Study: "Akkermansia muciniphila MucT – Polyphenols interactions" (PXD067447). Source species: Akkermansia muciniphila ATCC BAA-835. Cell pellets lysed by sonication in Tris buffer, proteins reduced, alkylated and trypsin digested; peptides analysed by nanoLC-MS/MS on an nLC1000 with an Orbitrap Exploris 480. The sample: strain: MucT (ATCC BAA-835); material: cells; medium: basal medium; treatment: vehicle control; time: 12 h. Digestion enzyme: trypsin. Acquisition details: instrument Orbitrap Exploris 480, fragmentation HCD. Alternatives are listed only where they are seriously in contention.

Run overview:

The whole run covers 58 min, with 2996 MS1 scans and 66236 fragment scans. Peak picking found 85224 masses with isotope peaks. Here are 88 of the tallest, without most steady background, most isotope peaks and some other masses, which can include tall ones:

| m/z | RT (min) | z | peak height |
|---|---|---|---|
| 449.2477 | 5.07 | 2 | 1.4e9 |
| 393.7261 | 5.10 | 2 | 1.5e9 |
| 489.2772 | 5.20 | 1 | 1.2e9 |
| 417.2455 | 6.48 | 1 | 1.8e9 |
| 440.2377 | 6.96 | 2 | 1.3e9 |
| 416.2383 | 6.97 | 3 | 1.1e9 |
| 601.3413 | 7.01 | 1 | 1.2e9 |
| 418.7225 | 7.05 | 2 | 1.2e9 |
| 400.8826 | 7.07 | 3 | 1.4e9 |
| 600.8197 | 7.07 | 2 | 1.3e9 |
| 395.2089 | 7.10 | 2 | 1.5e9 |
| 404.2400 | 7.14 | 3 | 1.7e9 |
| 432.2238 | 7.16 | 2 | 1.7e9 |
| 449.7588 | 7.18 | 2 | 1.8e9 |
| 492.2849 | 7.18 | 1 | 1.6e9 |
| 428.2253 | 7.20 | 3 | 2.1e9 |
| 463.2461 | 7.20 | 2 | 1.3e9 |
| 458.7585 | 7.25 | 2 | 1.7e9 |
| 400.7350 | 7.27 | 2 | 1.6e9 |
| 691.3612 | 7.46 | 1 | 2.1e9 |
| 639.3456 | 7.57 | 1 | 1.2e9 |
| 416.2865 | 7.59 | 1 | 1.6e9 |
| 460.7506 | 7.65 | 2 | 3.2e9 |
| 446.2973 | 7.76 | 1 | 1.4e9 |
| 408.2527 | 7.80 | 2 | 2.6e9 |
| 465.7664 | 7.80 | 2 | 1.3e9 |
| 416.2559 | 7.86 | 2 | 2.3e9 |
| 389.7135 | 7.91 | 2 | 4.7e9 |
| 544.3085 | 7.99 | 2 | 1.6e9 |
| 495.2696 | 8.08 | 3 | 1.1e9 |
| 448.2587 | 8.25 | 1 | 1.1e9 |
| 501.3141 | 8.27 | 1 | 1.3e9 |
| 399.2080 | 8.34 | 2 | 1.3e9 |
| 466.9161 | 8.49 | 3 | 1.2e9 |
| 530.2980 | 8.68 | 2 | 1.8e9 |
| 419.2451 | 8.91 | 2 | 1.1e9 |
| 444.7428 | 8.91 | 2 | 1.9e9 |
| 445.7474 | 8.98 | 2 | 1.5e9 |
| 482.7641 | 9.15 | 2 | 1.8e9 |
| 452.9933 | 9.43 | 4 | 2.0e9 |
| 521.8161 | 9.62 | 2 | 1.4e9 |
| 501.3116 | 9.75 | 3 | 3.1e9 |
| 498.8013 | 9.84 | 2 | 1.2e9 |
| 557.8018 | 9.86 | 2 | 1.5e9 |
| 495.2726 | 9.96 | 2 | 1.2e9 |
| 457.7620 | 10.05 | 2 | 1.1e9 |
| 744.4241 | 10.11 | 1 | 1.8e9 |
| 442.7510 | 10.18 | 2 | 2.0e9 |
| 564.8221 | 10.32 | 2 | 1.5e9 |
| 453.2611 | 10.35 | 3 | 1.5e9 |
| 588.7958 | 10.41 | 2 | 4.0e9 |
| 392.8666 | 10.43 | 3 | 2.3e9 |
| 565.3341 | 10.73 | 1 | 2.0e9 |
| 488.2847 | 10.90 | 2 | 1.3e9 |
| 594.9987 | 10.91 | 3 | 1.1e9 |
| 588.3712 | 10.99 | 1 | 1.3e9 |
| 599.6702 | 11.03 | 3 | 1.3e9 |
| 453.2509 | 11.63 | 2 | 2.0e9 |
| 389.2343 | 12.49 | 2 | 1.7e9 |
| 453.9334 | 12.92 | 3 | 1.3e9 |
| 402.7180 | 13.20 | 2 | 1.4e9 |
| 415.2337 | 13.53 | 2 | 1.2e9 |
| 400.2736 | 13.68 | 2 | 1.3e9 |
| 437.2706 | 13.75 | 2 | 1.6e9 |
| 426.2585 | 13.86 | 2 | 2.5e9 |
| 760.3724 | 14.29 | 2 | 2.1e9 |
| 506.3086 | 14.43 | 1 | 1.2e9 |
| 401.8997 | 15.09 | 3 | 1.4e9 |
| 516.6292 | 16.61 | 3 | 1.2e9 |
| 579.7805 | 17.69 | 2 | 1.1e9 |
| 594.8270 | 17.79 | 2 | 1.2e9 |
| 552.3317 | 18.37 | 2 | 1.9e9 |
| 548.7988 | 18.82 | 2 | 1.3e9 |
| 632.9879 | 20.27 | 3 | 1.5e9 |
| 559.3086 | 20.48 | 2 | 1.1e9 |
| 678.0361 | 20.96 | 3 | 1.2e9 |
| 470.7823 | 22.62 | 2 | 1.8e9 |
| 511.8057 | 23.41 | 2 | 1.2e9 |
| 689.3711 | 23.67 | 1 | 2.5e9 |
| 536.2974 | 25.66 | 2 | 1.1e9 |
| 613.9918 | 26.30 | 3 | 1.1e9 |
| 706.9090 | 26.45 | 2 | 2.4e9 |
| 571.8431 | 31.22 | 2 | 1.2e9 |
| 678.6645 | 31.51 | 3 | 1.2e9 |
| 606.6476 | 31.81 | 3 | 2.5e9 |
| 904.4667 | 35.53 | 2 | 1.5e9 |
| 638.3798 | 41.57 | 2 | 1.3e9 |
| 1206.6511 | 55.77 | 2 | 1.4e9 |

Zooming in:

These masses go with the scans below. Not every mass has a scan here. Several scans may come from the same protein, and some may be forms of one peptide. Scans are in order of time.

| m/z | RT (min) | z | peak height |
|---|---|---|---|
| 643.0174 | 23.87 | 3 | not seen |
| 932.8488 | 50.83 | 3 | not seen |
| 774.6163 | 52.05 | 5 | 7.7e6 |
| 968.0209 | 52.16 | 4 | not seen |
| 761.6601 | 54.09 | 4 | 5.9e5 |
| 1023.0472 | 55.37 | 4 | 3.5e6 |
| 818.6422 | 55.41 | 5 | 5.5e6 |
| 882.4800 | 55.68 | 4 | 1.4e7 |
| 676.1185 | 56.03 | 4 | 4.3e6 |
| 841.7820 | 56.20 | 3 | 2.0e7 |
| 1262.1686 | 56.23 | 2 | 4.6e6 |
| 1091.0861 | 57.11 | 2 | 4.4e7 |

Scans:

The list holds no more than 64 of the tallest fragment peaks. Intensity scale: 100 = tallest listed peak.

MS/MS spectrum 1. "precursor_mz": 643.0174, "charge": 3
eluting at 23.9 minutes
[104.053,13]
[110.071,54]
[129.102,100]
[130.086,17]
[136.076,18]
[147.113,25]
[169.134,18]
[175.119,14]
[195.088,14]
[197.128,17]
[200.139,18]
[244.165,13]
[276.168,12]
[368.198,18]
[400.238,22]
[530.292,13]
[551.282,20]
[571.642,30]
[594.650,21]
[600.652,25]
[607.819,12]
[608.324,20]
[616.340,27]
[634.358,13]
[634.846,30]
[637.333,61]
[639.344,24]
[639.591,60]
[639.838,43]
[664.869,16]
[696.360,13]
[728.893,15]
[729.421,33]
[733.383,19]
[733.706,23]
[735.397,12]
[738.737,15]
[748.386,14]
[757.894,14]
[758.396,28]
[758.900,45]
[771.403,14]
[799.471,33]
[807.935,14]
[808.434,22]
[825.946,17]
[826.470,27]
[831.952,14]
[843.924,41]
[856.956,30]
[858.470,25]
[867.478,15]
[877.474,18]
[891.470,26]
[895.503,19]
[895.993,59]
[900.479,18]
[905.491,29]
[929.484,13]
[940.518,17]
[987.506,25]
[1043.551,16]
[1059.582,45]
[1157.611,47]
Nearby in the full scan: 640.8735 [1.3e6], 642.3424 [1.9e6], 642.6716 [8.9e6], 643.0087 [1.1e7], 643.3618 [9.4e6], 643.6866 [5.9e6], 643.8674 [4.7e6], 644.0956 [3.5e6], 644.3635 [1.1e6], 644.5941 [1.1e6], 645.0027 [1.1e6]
Plausible peptides:
1. HGIGRVDIVENRFVGMK, probability 90%
Marked peaks:
M immonium: 104.053
H immonium: 110.071
y1-H2O: 129.102
y1-NH3: 130.086
y1: 147.113
b2: 195.088
b7^2+: 368.198
b10-NH3^2+: 530.292
precursor-NH3^3+: 637.333
b12-H2O^2+: 664.869
b7: 735.397
y15-NH3^2+: 858.470
y16^2+: 895.503

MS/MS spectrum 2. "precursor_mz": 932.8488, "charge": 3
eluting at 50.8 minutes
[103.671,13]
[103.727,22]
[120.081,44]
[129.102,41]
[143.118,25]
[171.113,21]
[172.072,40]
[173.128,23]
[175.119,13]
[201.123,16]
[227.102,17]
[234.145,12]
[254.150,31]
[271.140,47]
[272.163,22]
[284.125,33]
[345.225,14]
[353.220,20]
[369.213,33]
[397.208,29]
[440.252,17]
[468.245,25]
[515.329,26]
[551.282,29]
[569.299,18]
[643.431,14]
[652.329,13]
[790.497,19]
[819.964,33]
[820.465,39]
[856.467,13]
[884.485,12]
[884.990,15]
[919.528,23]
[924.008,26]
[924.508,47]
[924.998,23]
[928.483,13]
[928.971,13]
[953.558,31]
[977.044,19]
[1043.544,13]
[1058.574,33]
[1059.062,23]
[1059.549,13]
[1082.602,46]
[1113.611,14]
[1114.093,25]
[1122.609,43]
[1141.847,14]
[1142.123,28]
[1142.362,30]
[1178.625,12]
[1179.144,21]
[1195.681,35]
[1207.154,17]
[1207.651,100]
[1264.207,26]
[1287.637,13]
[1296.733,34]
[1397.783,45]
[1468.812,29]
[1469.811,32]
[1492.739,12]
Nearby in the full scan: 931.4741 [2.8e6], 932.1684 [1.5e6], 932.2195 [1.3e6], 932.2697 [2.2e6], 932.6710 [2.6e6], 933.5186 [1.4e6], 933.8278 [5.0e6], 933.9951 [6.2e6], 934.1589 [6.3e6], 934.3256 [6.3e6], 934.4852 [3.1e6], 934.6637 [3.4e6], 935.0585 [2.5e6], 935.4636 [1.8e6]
Plausible peptides:
1. GNVIGIQYDGLDVLLKELGVNPKGER, probability 60%
2. none of these, probability 40%
Marked peaks:
b2: 172.072
y1: 175.119
b3: 271.140
y5-NH3: 569.299
y8: 856.467
y22^2+: 1207.154

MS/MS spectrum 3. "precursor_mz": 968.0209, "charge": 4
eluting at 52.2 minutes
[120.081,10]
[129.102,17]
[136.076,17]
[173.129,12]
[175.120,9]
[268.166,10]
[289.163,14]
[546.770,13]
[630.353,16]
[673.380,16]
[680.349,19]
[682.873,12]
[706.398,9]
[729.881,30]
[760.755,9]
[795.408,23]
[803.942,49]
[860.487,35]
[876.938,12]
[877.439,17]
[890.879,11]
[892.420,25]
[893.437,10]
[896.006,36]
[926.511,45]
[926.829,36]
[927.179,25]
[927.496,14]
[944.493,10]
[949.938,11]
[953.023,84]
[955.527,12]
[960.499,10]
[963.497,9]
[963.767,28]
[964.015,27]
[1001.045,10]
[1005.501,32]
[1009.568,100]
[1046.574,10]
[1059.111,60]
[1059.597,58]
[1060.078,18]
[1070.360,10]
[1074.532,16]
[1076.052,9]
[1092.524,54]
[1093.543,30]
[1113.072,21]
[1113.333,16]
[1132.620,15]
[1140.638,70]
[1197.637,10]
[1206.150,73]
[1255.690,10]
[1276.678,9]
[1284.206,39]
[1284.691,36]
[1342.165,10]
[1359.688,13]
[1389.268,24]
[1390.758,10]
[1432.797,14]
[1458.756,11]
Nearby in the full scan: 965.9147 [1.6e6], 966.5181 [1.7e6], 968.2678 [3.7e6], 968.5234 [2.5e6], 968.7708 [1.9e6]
Plausible peptides:
1. GERDGYTLLSPLGVMYVLNALGGKHGIGRVDIVENR, probability 90%
Marked peaks:
Y immonium: 136.076
y1: 175.120
int(PLG): 268.166
y2: 289.163
b10^2+: 546.770
y5: 630.353
y19^3+: 673.380
b13^2+: 680.349
y12^2+: 682.873
y20^3+: 706.398
b14^2+: 729.881
y21^3+: 760.755
b15^2+: 795.408
y15^2+: 803.942
y16^2+: 860.487
b16^2+: 876.938
b16^2+ isotope: 877.439
b8: 892.420
y17^2+: 896.006
y26^3+: 926.511
y18^2+: 953.023
y27^3+: 955.527
precursor-NH3^4+: 963.767
precursor-NH3^4+ isotope: 964.015
y19-NH3^2+: 1001.045
b9: 1005.501
y19^2+: 1009.568
y20^2+: 1059.111
b10-H2O: 1074.532
b10: 1092.524
y21^2+: 1140.638
y22-NH3^2+: 1197.637
y22^2+: 1206.150
y23^2+: 1255.690
y24^2+: 1284.206
b13: 1359.688
y26^2+: 1389.268
y27^2+: 1432.797
b14: 1458.756

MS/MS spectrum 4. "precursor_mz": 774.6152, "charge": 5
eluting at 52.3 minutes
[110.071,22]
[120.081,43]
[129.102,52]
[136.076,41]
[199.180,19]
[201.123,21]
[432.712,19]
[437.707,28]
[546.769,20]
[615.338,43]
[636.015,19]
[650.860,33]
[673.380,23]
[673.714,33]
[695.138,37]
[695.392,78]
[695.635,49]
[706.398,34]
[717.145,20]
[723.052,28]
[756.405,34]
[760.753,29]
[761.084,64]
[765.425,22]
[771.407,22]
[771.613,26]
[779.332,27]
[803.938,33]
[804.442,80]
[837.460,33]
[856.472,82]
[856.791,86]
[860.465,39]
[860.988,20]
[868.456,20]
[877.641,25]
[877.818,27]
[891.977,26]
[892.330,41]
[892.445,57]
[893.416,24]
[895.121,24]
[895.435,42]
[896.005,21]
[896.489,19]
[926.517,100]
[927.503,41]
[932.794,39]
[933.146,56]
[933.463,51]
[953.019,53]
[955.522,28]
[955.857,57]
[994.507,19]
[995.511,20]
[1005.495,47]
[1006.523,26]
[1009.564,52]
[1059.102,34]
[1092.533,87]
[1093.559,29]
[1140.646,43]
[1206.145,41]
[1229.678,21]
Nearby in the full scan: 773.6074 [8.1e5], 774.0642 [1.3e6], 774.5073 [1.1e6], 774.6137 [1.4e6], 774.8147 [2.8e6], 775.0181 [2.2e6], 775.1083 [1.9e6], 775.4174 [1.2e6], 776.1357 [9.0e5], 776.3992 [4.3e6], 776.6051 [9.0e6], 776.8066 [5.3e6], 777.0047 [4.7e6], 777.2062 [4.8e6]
The same neutral mass as scan 3, in a different charge state and at about the same time. Shared peaks include scan 3's y19^3+, y20^2+, y20^3+, y21^2+, y21^3+, y22^2+, y26^3+ and y27^3+.
Plausible peptides:
1. GERDGYTLLSPLGVMYVLNALGGKHGIGRVDIVENR, probability 90%
Marked peaks:
H immonium: 110.071
Y immonium: 136.076
b8-H2O^2+: 437.707
b10^2+: 546.769
y19^3+: 673.380
y19^3+ isotope: 673.714
y20^3+: 706.398
y21^3+: 760.753
y21^3+ isotope: 761.084
b7: 779.332
y15^2+: 803.938
y22^3+: 804.442
y23^3+: 837.460
y24^3+: 856.472
y17^2+: 896.005
y26^3+: 926.517
y18^2+: 953.019
y27^3+: 955.522
y27^3+ isotope: 955.857
b9: 1005.495
y19^2+: 1009.564
y20^2+: 1059.102
b10: 1092.533
y21^2+: 1140.646
y22^2+: 1206.145

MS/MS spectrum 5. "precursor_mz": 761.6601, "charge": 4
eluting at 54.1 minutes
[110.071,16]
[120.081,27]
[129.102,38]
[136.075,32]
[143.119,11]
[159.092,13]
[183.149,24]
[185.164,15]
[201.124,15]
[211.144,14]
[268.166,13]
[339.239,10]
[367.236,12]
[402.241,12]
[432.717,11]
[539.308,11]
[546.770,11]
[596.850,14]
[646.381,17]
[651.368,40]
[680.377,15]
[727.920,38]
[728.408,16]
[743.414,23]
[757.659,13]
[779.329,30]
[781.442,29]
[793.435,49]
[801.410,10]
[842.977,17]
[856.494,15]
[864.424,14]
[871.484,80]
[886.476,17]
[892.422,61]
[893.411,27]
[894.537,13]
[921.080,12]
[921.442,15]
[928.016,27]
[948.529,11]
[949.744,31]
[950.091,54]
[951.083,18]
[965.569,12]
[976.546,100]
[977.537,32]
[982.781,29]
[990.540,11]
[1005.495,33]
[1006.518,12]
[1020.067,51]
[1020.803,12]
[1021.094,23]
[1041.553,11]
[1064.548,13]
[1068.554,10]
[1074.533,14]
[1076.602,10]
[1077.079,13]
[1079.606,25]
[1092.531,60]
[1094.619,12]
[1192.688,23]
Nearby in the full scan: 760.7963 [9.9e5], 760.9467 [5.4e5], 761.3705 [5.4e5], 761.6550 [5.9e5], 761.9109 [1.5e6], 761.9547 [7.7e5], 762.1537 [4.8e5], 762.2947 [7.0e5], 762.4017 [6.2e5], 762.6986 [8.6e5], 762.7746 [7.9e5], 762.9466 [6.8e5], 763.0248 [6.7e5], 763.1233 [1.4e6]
Against scan 4, the neutral mass is about 825.43 Da lighter. Shared peaks include scan 4's b7, b9, b10 and b10^2+. Shifted by that mass, divided by the ion's charge: that scan's y19^2+ to 596.850 (y12^2+ here), y20^2+ to 646.381 (y13^2+ here), y21^2+ to 727.920 (y14^2+ here), y22^2+ to 793.435 (y15^2+ here), y26^3+ to 651.368 (y19^3+ here).
Plausible peptides:
1. GERDGYTLLSPLGVMYVLNALGGKHGIGR, probability 99%
Marked peaks:
H immonium: 110.071
Y immonium: 136.075
int(PL-CO): 183.149
int(LS): 201.124
int(PL): 211.144
int(PLG): 268.166
int(PLGV): 367.236
y4: 402.241
y5: 539.308
b10^2+: 546.770
y12^2+: 596.850
y13^2+: 646.381
y19^3+: 651.368
y20^3+: 680.377
y14^2+: 727.920
b7: 779.329
y8: 781.442
y15^2+: 793.435
y16^2+: 842.977
a8: 864.424
y17^2+: 871.484
b8: 892.422
y9: 894.537
y18^2+: 928.016
y10-NH3: 948.529
y10: 965.569
y19^2+: 976.546
b9: 1005.495
y20^2+: 1020.067
b10-H2O: 1074.533
y21^2+: 1076.602
y11: 1079.606
b10: 1092.531
y12: 1192.688

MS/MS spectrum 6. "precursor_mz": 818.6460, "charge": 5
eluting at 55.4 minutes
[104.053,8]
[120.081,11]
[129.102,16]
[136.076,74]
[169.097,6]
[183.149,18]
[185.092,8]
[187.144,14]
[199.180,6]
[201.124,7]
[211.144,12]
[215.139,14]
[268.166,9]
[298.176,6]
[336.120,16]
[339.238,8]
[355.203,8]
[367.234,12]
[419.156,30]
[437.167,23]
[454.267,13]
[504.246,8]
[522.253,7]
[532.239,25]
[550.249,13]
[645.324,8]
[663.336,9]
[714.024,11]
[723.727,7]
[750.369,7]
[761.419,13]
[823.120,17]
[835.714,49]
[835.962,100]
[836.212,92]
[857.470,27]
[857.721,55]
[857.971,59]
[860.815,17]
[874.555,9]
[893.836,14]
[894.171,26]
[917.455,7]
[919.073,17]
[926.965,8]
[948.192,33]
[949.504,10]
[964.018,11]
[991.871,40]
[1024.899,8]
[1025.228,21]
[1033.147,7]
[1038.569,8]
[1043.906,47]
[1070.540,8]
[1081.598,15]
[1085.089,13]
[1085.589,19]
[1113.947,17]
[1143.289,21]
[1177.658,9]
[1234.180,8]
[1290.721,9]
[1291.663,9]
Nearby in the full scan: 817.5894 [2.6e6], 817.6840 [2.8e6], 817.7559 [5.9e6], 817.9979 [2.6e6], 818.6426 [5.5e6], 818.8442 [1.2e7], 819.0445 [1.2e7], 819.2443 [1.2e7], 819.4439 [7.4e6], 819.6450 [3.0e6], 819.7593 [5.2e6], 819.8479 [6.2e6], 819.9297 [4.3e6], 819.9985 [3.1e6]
Plausible peptides:
1. DGYTLLSPLGVMYVLNALGGKHGIGRVDIVENRFVGMK, probability 90%
Marked peaks:
M immonium: 104.053
F immonium: 120.081
y1-H2O: 129.102
Y immonium: 136.076
int(PL-CO): 183.149
int(SP): 185.092
int(TL-CO): 187.144
int(LS): 201.124
int(PL): 211.144
int(TL): 215.139
int(PLG): 268.166
int(LSP): 298.176
b3: 336.120
int(PLGV): 367.234
b4-H2O: 419.156
b4: 437.167
b5-H2O: 532.239
b5: 550.249
b6-H2O: 645.324
b6: 663.336
y20^3+: 723.727
b7: 750.369
y21^3+: 761.419
y23^3+: 823.120
y15-H2O^2+: 857.971
y24^3+: 860.815
y25^3+: 893.836
y25^3+ isotope: 894.171
y26^3+: 948.192
y17^2+: 964.018
y27^3+: 991.871
y28^3+: 1024.899
y28^3+ isotope: 1025.228
y29^3+: 1043.906
y30^3+: 1081.598
y20^2+: 1085.089
y20^2+ isotope: 1085.589
y31^3+: 1113.947
y23^2+: 1234.180
y24^2+: 1290.721

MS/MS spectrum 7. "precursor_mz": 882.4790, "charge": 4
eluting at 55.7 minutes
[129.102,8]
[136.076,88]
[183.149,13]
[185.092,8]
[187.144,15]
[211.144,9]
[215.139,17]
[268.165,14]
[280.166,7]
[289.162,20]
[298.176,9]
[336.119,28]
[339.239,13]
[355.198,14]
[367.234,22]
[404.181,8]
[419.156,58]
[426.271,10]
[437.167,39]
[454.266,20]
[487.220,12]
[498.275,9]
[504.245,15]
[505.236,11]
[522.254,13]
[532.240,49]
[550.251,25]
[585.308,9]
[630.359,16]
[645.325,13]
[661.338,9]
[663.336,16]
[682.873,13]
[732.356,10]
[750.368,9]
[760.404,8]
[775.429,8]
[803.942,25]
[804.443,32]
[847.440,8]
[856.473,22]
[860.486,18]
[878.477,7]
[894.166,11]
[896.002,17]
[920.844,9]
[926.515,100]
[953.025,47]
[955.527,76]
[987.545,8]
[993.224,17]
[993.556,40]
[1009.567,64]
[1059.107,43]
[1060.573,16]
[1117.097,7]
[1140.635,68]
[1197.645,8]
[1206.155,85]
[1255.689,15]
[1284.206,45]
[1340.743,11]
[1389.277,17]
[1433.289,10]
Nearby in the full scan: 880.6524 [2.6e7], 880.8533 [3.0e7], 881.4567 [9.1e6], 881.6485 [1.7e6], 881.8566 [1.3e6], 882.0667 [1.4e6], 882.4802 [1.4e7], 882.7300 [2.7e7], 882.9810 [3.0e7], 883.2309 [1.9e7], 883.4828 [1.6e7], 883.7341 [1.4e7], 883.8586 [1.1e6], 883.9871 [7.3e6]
Against scan 4, this peptide measures about 342.15 Da lighter. The peaks in common include scan 4's y19^2+, y20^2+, y21^2+, y22^2+, y22^3+, y24^3+, y26^3+ and y27^3+. Shifted by that mass: that scan's b9 to 663.336 (b6 here), b10 to 750.368 (b7 here).
Plausible peptides:
1. DGYTLLSPLGVMYVLNALGGKHGIGRVDIVENR, probability 99%
Marked peaks:
Y immonium: 136.076
int(PL-CO): 183.149
int(SP): 185.092
int(TL-CO): 187.144
int(PL): 211.144
int(TL): 215.139
int(PLG): 268.165
int(LSP-H2O): 280.166
y2: 289.162
int(LSP): 298.176
b3: 336.119
int(SPLG): 355.198
int(PLGV): 367.234
b4-H2O: 419.156
b4: 437.167
int(PLGVM): 498.275
a5: 522.254
b5-H2O: 532.240
b5: 550.251
y5: 630.359
b6-H2O: 645.325
int(PLGVMY): 661.338
b6: 663.336
y12^2+: 682.873
b7-H2O: 732.356
b7: 750.368
y14^2+: 775.429
y15^2+: 803.942
y22^3+: 804.443
y24^3+: 856.473
y16^2+: 860.486
y25^3+: 894.166
y17^2+: 896.002
y26^3+: 926.515
y18^2+: 953.025
y27^3+: 955.527
y28^3+: 993.224
y28^3+ isotope: 993.556
y19^2+: 1009.567
y20^2+: 1059.107
y21^2+: 1140.635
y22-NH3^2+: 1197.645
y22^2+: 1206.155
y23^2+: 1255.689
y24^2+: 1284.206
y25^2+: 1340.743
y26^2+: 1389.277

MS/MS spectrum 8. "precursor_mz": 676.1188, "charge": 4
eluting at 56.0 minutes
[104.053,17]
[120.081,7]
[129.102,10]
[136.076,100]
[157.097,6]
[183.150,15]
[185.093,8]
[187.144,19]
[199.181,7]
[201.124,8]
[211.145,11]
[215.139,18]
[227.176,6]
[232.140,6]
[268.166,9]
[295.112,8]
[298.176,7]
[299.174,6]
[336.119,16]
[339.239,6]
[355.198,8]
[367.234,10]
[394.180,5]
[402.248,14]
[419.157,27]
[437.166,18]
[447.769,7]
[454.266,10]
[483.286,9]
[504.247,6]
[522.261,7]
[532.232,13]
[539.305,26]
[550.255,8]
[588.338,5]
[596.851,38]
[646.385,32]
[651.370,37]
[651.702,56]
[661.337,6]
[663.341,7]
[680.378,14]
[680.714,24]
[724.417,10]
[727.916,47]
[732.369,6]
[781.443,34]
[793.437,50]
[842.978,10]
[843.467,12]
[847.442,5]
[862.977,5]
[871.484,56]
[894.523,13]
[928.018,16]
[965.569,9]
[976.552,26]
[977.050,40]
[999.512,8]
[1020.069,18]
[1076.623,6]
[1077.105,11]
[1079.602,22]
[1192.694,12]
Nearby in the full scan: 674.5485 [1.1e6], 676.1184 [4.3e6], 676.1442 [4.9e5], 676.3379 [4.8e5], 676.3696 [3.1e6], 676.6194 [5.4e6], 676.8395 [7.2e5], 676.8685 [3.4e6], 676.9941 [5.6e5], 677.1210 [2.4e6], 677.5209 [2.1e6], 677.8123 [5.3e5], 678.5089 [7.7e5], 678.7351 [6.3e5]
Compared with scan 5, this peptide measures about 342.17 Da lighter. Recurring here: that scan's y16^2+, y17^2+, y18^2+, y19^2+, y19^3+, y20^2+, y20^3+ and y21^2+. Shifted by that mass: scan 5's b7 to 437.166 (b4 here), b8 to 550.255 (b5 here), b9 to 663.341 (b6 here).
Plausible peptides:
1. DGYTLLSPLGVMYVLNALGGKHGIGR, probability 99%
Marked peaks:
M immonium: 104.053
int(GV-CO): 129.102
Y immonium: 136.076
int(GV): 157.097
int(PL-CO): 183.150
int(SP): 185.093
int(TL-CO): 187.144
int(LL-CO): 199.181
int(LS): 201.124
int(PL): 211.145
int(TL): 215.139
int(LL): 227.176
y2: 232.140
int(PLG): 268.166
int(MY): 295.112
int(LSP): 298.176
int(LNA): 299.174
b3: 336.119
int(SPLG): 355.198
int(PLGV): 367.234
int(VMY): 394.180
y4: 402.248
b4-H2O: 419.157
b4: 437.166
y9^2+: 447.769
y10^2+: 483.286
a5: 522.261
y5: 539.305
b5: 550.255
y12-NH3^2+: 588.338
y12^2+: 596.851
y13^2+: 646.385
y19^3+: 651.370
y19^3+ isotope: 651.702
int(PLGVMY): 661.337
b6: 663.341
y20^3+: 680.378
y20^3+ isotope: 680.714
y7: 724.417
y14^2+: 727.916
b7-H2O: 732.369
y8: 781.443
y15^2+: 793.437
y16^2+: 842.978
y17-NH3^2+: 862.977
y17^2+: 871.484
y9: 894.523
y18^2+: 928.018
y10: 965.569
y19^2+: 976.552
y19^2+ isotope: 977.050
b10-H2O: 999.512
y20^2+: 1020.069
y21^2+: 1076.623
y11: 1079.602
y12: 1192.694

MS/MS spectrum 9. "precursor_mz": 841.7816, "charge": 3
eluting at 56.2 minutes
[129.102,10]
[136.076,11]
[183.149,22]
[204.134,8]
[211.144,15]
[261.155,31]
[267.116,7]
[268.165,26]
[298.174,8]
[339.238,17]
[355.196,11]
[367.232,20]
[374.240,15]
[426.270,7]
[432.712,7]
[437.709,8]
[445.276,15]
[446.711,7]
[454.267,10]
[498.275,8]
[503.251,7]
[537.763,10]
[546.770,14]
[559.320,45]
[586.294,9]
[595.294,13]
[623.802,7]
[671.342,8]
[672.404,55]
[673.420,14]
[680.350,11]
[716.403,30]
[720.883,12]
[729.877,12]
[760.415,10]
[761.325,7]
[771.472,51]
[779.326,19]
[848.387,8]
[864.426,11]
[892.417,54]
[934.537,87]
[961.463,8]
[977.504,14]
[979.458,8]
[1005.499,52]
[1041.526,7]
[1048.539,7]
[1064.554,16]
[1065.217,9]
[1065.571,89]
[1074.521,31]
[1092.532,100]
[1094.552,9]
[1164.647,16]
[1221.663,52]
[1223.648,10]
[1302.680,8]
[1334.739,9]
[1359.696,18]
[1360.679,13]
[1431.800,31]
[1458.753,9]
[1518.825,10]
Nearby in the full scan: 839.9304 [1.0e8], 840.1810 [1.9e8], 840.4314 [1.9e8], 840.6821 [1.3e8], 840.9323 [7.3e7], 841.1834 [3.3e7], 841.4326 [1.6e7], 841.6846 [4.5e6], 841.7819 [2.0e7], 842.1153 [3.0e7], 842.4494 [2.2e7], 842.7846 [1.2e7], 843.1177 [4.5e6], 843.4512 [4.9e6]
Compared with scan 5, this peptide measures about 520.29 Da lighter. Recurring here: that scan's b7, b8, b9, b10 and b10^2+. Shifted by that mass: that scan's y8 to 261.155 (y3 here), y9 to 374.240 (y4 here), y10 to 445.276 (y5 here), y11 to 559.320 (y6 here), y12 to 672.404 (y7 here).
Plausible peptides:
1. GERDGYTLLSPLGVMYVLNALGGK, probability 99%
Marked peaks:
y1-H2O: 129.102
Y immonium: 136.076
int(PL-CO): 183.149
y2: 204.134
int(PL): 211.144
y3: 261.155
int(PLG): 268.165
int(LSP): 298.174
int(SPLG): 355.196
int(PLGV): 367.232
y4: 374.240
b8-H2O^2+: 437.709
y5: 445.276
b8^2+: 446.711
int(PLGVM): 498.275
b9^2+: 503.251
b10-H2O^2+: 537.763
b10^2+: 546.770
y6: 559.320
b11-H2O^2+: 586.294
b11^2+: 595.294
b13-H2O^2+: 671.342
y7: 672.404
b13^2+: 680.350
y14^2+: 716.403
b14-H2O^2+: 720.883
b14^2+: 729.877
b7-H2O: 761.325
y8: 771.472
b7: 779.326
a8: 864.426
b8: 892.417
y9: 934.537
a9: 977.504
b9: 1005.499
y10-NH3: 1048.539
y10: 1065.571
b10-H2O: 1074.521
b10: 1092.532
y11: 1164.647
y12: 1221.663
b12: 1302.680
y13: 1334.739
b13: 1359.696
y14: 1431.800
b14: 1458.753
y15: 1518.825

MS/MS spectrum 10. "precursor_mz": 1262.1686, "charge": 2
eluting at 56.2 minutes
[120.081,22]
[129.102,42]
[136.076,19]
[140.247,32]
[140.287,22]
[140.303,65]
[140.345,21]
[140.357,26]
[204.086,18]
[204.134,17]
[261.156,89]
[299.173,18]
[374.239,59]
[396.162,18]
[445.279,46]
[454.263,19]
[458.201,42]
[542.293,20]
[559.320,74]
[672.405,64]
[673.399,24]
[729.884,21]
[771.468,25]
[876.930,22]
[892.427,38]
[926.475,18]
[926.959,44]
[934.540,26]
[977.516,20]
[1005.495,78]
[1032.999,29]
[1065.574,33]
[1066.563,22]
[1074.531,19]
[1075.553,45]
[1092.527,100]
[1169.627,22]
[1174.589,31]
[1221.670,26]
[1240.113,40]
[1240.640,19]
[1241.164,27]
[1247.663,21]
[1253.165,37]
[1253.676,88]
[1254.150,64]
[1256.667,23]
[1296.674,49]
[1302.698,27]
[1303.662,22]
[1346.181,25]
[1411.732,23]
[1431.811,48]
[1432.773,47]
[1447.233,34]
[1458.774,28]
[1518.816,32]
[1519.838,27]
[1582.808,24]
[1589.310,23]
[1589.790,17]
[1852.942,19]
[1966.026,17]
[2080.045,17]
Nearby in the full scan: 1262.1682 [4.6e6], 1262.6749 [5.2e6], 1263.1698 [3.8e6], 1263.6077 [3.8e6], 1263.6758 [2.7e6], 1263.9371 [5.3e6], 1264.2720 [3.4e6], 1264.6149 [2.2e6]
Same neutral mass as scan 9, in a different charge state and at about the same time. The peaks in common include that scan's y6, y7, y8, y9, y10, y12, y14 and y15.
Plausible peptides:
1. GERDGYTLLSPLGVMYVLNALGGK, probability 99%
Marked peaks:
y1-H2O: 129.102
Y immonium: 136.076
y2: 204.134
y3: 261.156
int(LNA): 299.173
y4: 374.239
y5: 445.279
b4: 458.201
y6-NH3: 542.293
y6: 559.320
y7: 672.405
b14^2+: 729.884
y8: 771.468
b16^2+: 876.930
b8: 892.427
b17^2+: 926.475
y9: 934.540
b9: 1005.495
y10: 1065.574
b20-H2O^2+: 1066.563
b10-H2O: 1074.531
b20^2+: 1075.553
b10: 1092.527
y12: 1221.670
precursor-H2O^2+: 1253.165
precursor-NH3^2+: 1253.676
y14: 1431.811
b14: 1458.774
y15: 1518.816
b15: 1589.790

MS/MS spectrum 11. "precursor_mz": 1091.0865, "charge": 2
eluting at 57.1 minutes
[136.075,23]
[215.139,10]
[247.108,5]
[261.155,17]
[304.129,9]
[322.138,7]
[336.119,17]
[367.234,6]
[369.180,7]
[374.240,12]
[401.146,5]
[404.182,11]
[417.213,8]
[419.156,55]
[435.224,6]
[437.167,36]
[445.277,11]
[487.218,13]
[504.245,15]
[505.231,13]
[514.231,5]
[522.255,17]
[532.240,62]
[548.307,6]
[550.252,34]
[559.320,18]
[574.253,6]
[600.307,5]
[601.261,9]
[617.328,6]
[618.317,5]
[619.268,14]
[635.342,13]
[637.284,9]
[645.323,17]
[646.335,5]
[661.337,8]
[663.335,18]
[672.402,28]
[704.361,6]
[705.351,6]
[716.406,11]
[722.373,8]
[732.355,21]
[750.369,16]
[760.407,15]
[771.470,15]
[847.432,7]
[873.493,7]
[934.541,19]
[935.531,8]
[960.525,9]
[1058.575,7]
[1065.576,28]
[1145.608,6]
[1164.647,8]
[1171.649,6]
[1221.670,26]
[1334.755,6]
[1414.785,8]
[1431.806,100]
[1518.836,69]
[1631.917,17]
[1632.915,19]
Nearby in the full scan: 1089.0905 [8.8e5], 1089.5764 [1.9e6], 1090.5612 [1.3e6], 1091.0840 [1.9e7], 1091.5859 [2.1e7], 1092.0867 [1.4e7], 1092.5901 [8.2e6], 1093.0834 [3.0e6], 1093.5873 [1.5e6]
Relative to scan 10, the neutral mass is about 342.16 Da lighter. Shared peaks include that scan's y6, y7, y8, y9, y10, y12, y14 and y15. Shifted by that mass: that scan's b8 to 550.252 (b5 here), b9 to 663.335 (b6 here), b10 to 750.369 (b7 here).
Plausible peptides:
1. DGYTLLSPLGVMYVLNALGGK, probability 99%
Marked peaks:
Y immonium: 136.075
int(TL): 215.139
y3: 261.155
int(GYT-H2O): 304.129
int(GYT): 322.138
b3: 336.119
int(PLGV): 367.234
y4: 374.240
b4-H2O: 419.156
int(GYTL): 435.224
b4: 437.167
y5: 445.277
a5: 522.255
b5-H2O: 532.240
b5: 550.252
y6: 559.320
a6: 635.342
b6-H2O: 645.323
int(PLGVMY): 661.337
b6: 663.335
y7: 672.402
y14^2+: 716.406
a7: 722.373
b7-H2O: 732.355
b7: 750.369
y8: 771.470
y9: 934.541
y10: 1065.576
y11: 1164.647
y12: 1221.670
y13: 1334.755
y14-NH3: 1414.785
y14: 1431.806
y15: 1518.836
y16: 1631.917
y16 isotope: 1632.915

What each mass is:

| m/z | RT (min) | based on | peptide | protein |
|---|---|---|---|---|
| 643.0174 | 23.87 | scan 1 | HGIGRVDIVENRFVGMK | argG |
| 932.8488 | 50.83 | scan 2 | GNVIGIQYDGLDVLLKELGVNPKGER (uncertain) | argG, if the peptide is right |
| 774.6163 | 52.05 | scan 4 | GERDGYTLLSPLGVMYVLNALGGKHGIGRVDIVENR | argG |
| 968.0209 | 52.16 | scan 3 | GERDGYTLLSPLGVMYVLNALGGKHGIGRVDIVENR | argG |
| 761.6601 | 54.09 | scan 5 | GERDGYTLLSPLGVMYVLNALGGKHGIGR | argG |
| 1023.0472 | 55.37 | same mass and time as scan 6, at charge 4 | DGYTLLSPLGVMYVLNALGGKHGIGRVDIVENRFVGMK | argG |
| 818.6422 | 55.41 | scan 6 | DGYTLLSPLGVMYVLNALGGKHGIGRVDIVENRFVGMK | argG |
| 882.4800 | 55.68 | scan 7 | DGYTLLSPLGVMYVLNALGGKHGIGRVDIVENR | argG |
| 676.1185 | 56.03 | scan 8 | DGYTLLSPLGVMYVLNALGGKHGIGR | argG |
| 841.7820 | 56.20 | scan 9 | GERDGYTLLSPLGVMYVLNALGGK | argG |
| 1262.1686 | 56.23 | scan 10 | GERDGYTLLSPLGVMYVLNALGGK | argG |
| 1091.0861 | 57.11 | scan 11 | DGYTLLSPLGVMYVLNALGGK | argG |

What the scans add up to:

- Scans 1, 3, 4, 5, 6, 7, 8, 9, 10 and 11: 8 peptides of Argininosuccinate synthase (argG, B2UP27). These scans cover residues 254-294 of its 430 residues. Scan 2 may belong here too.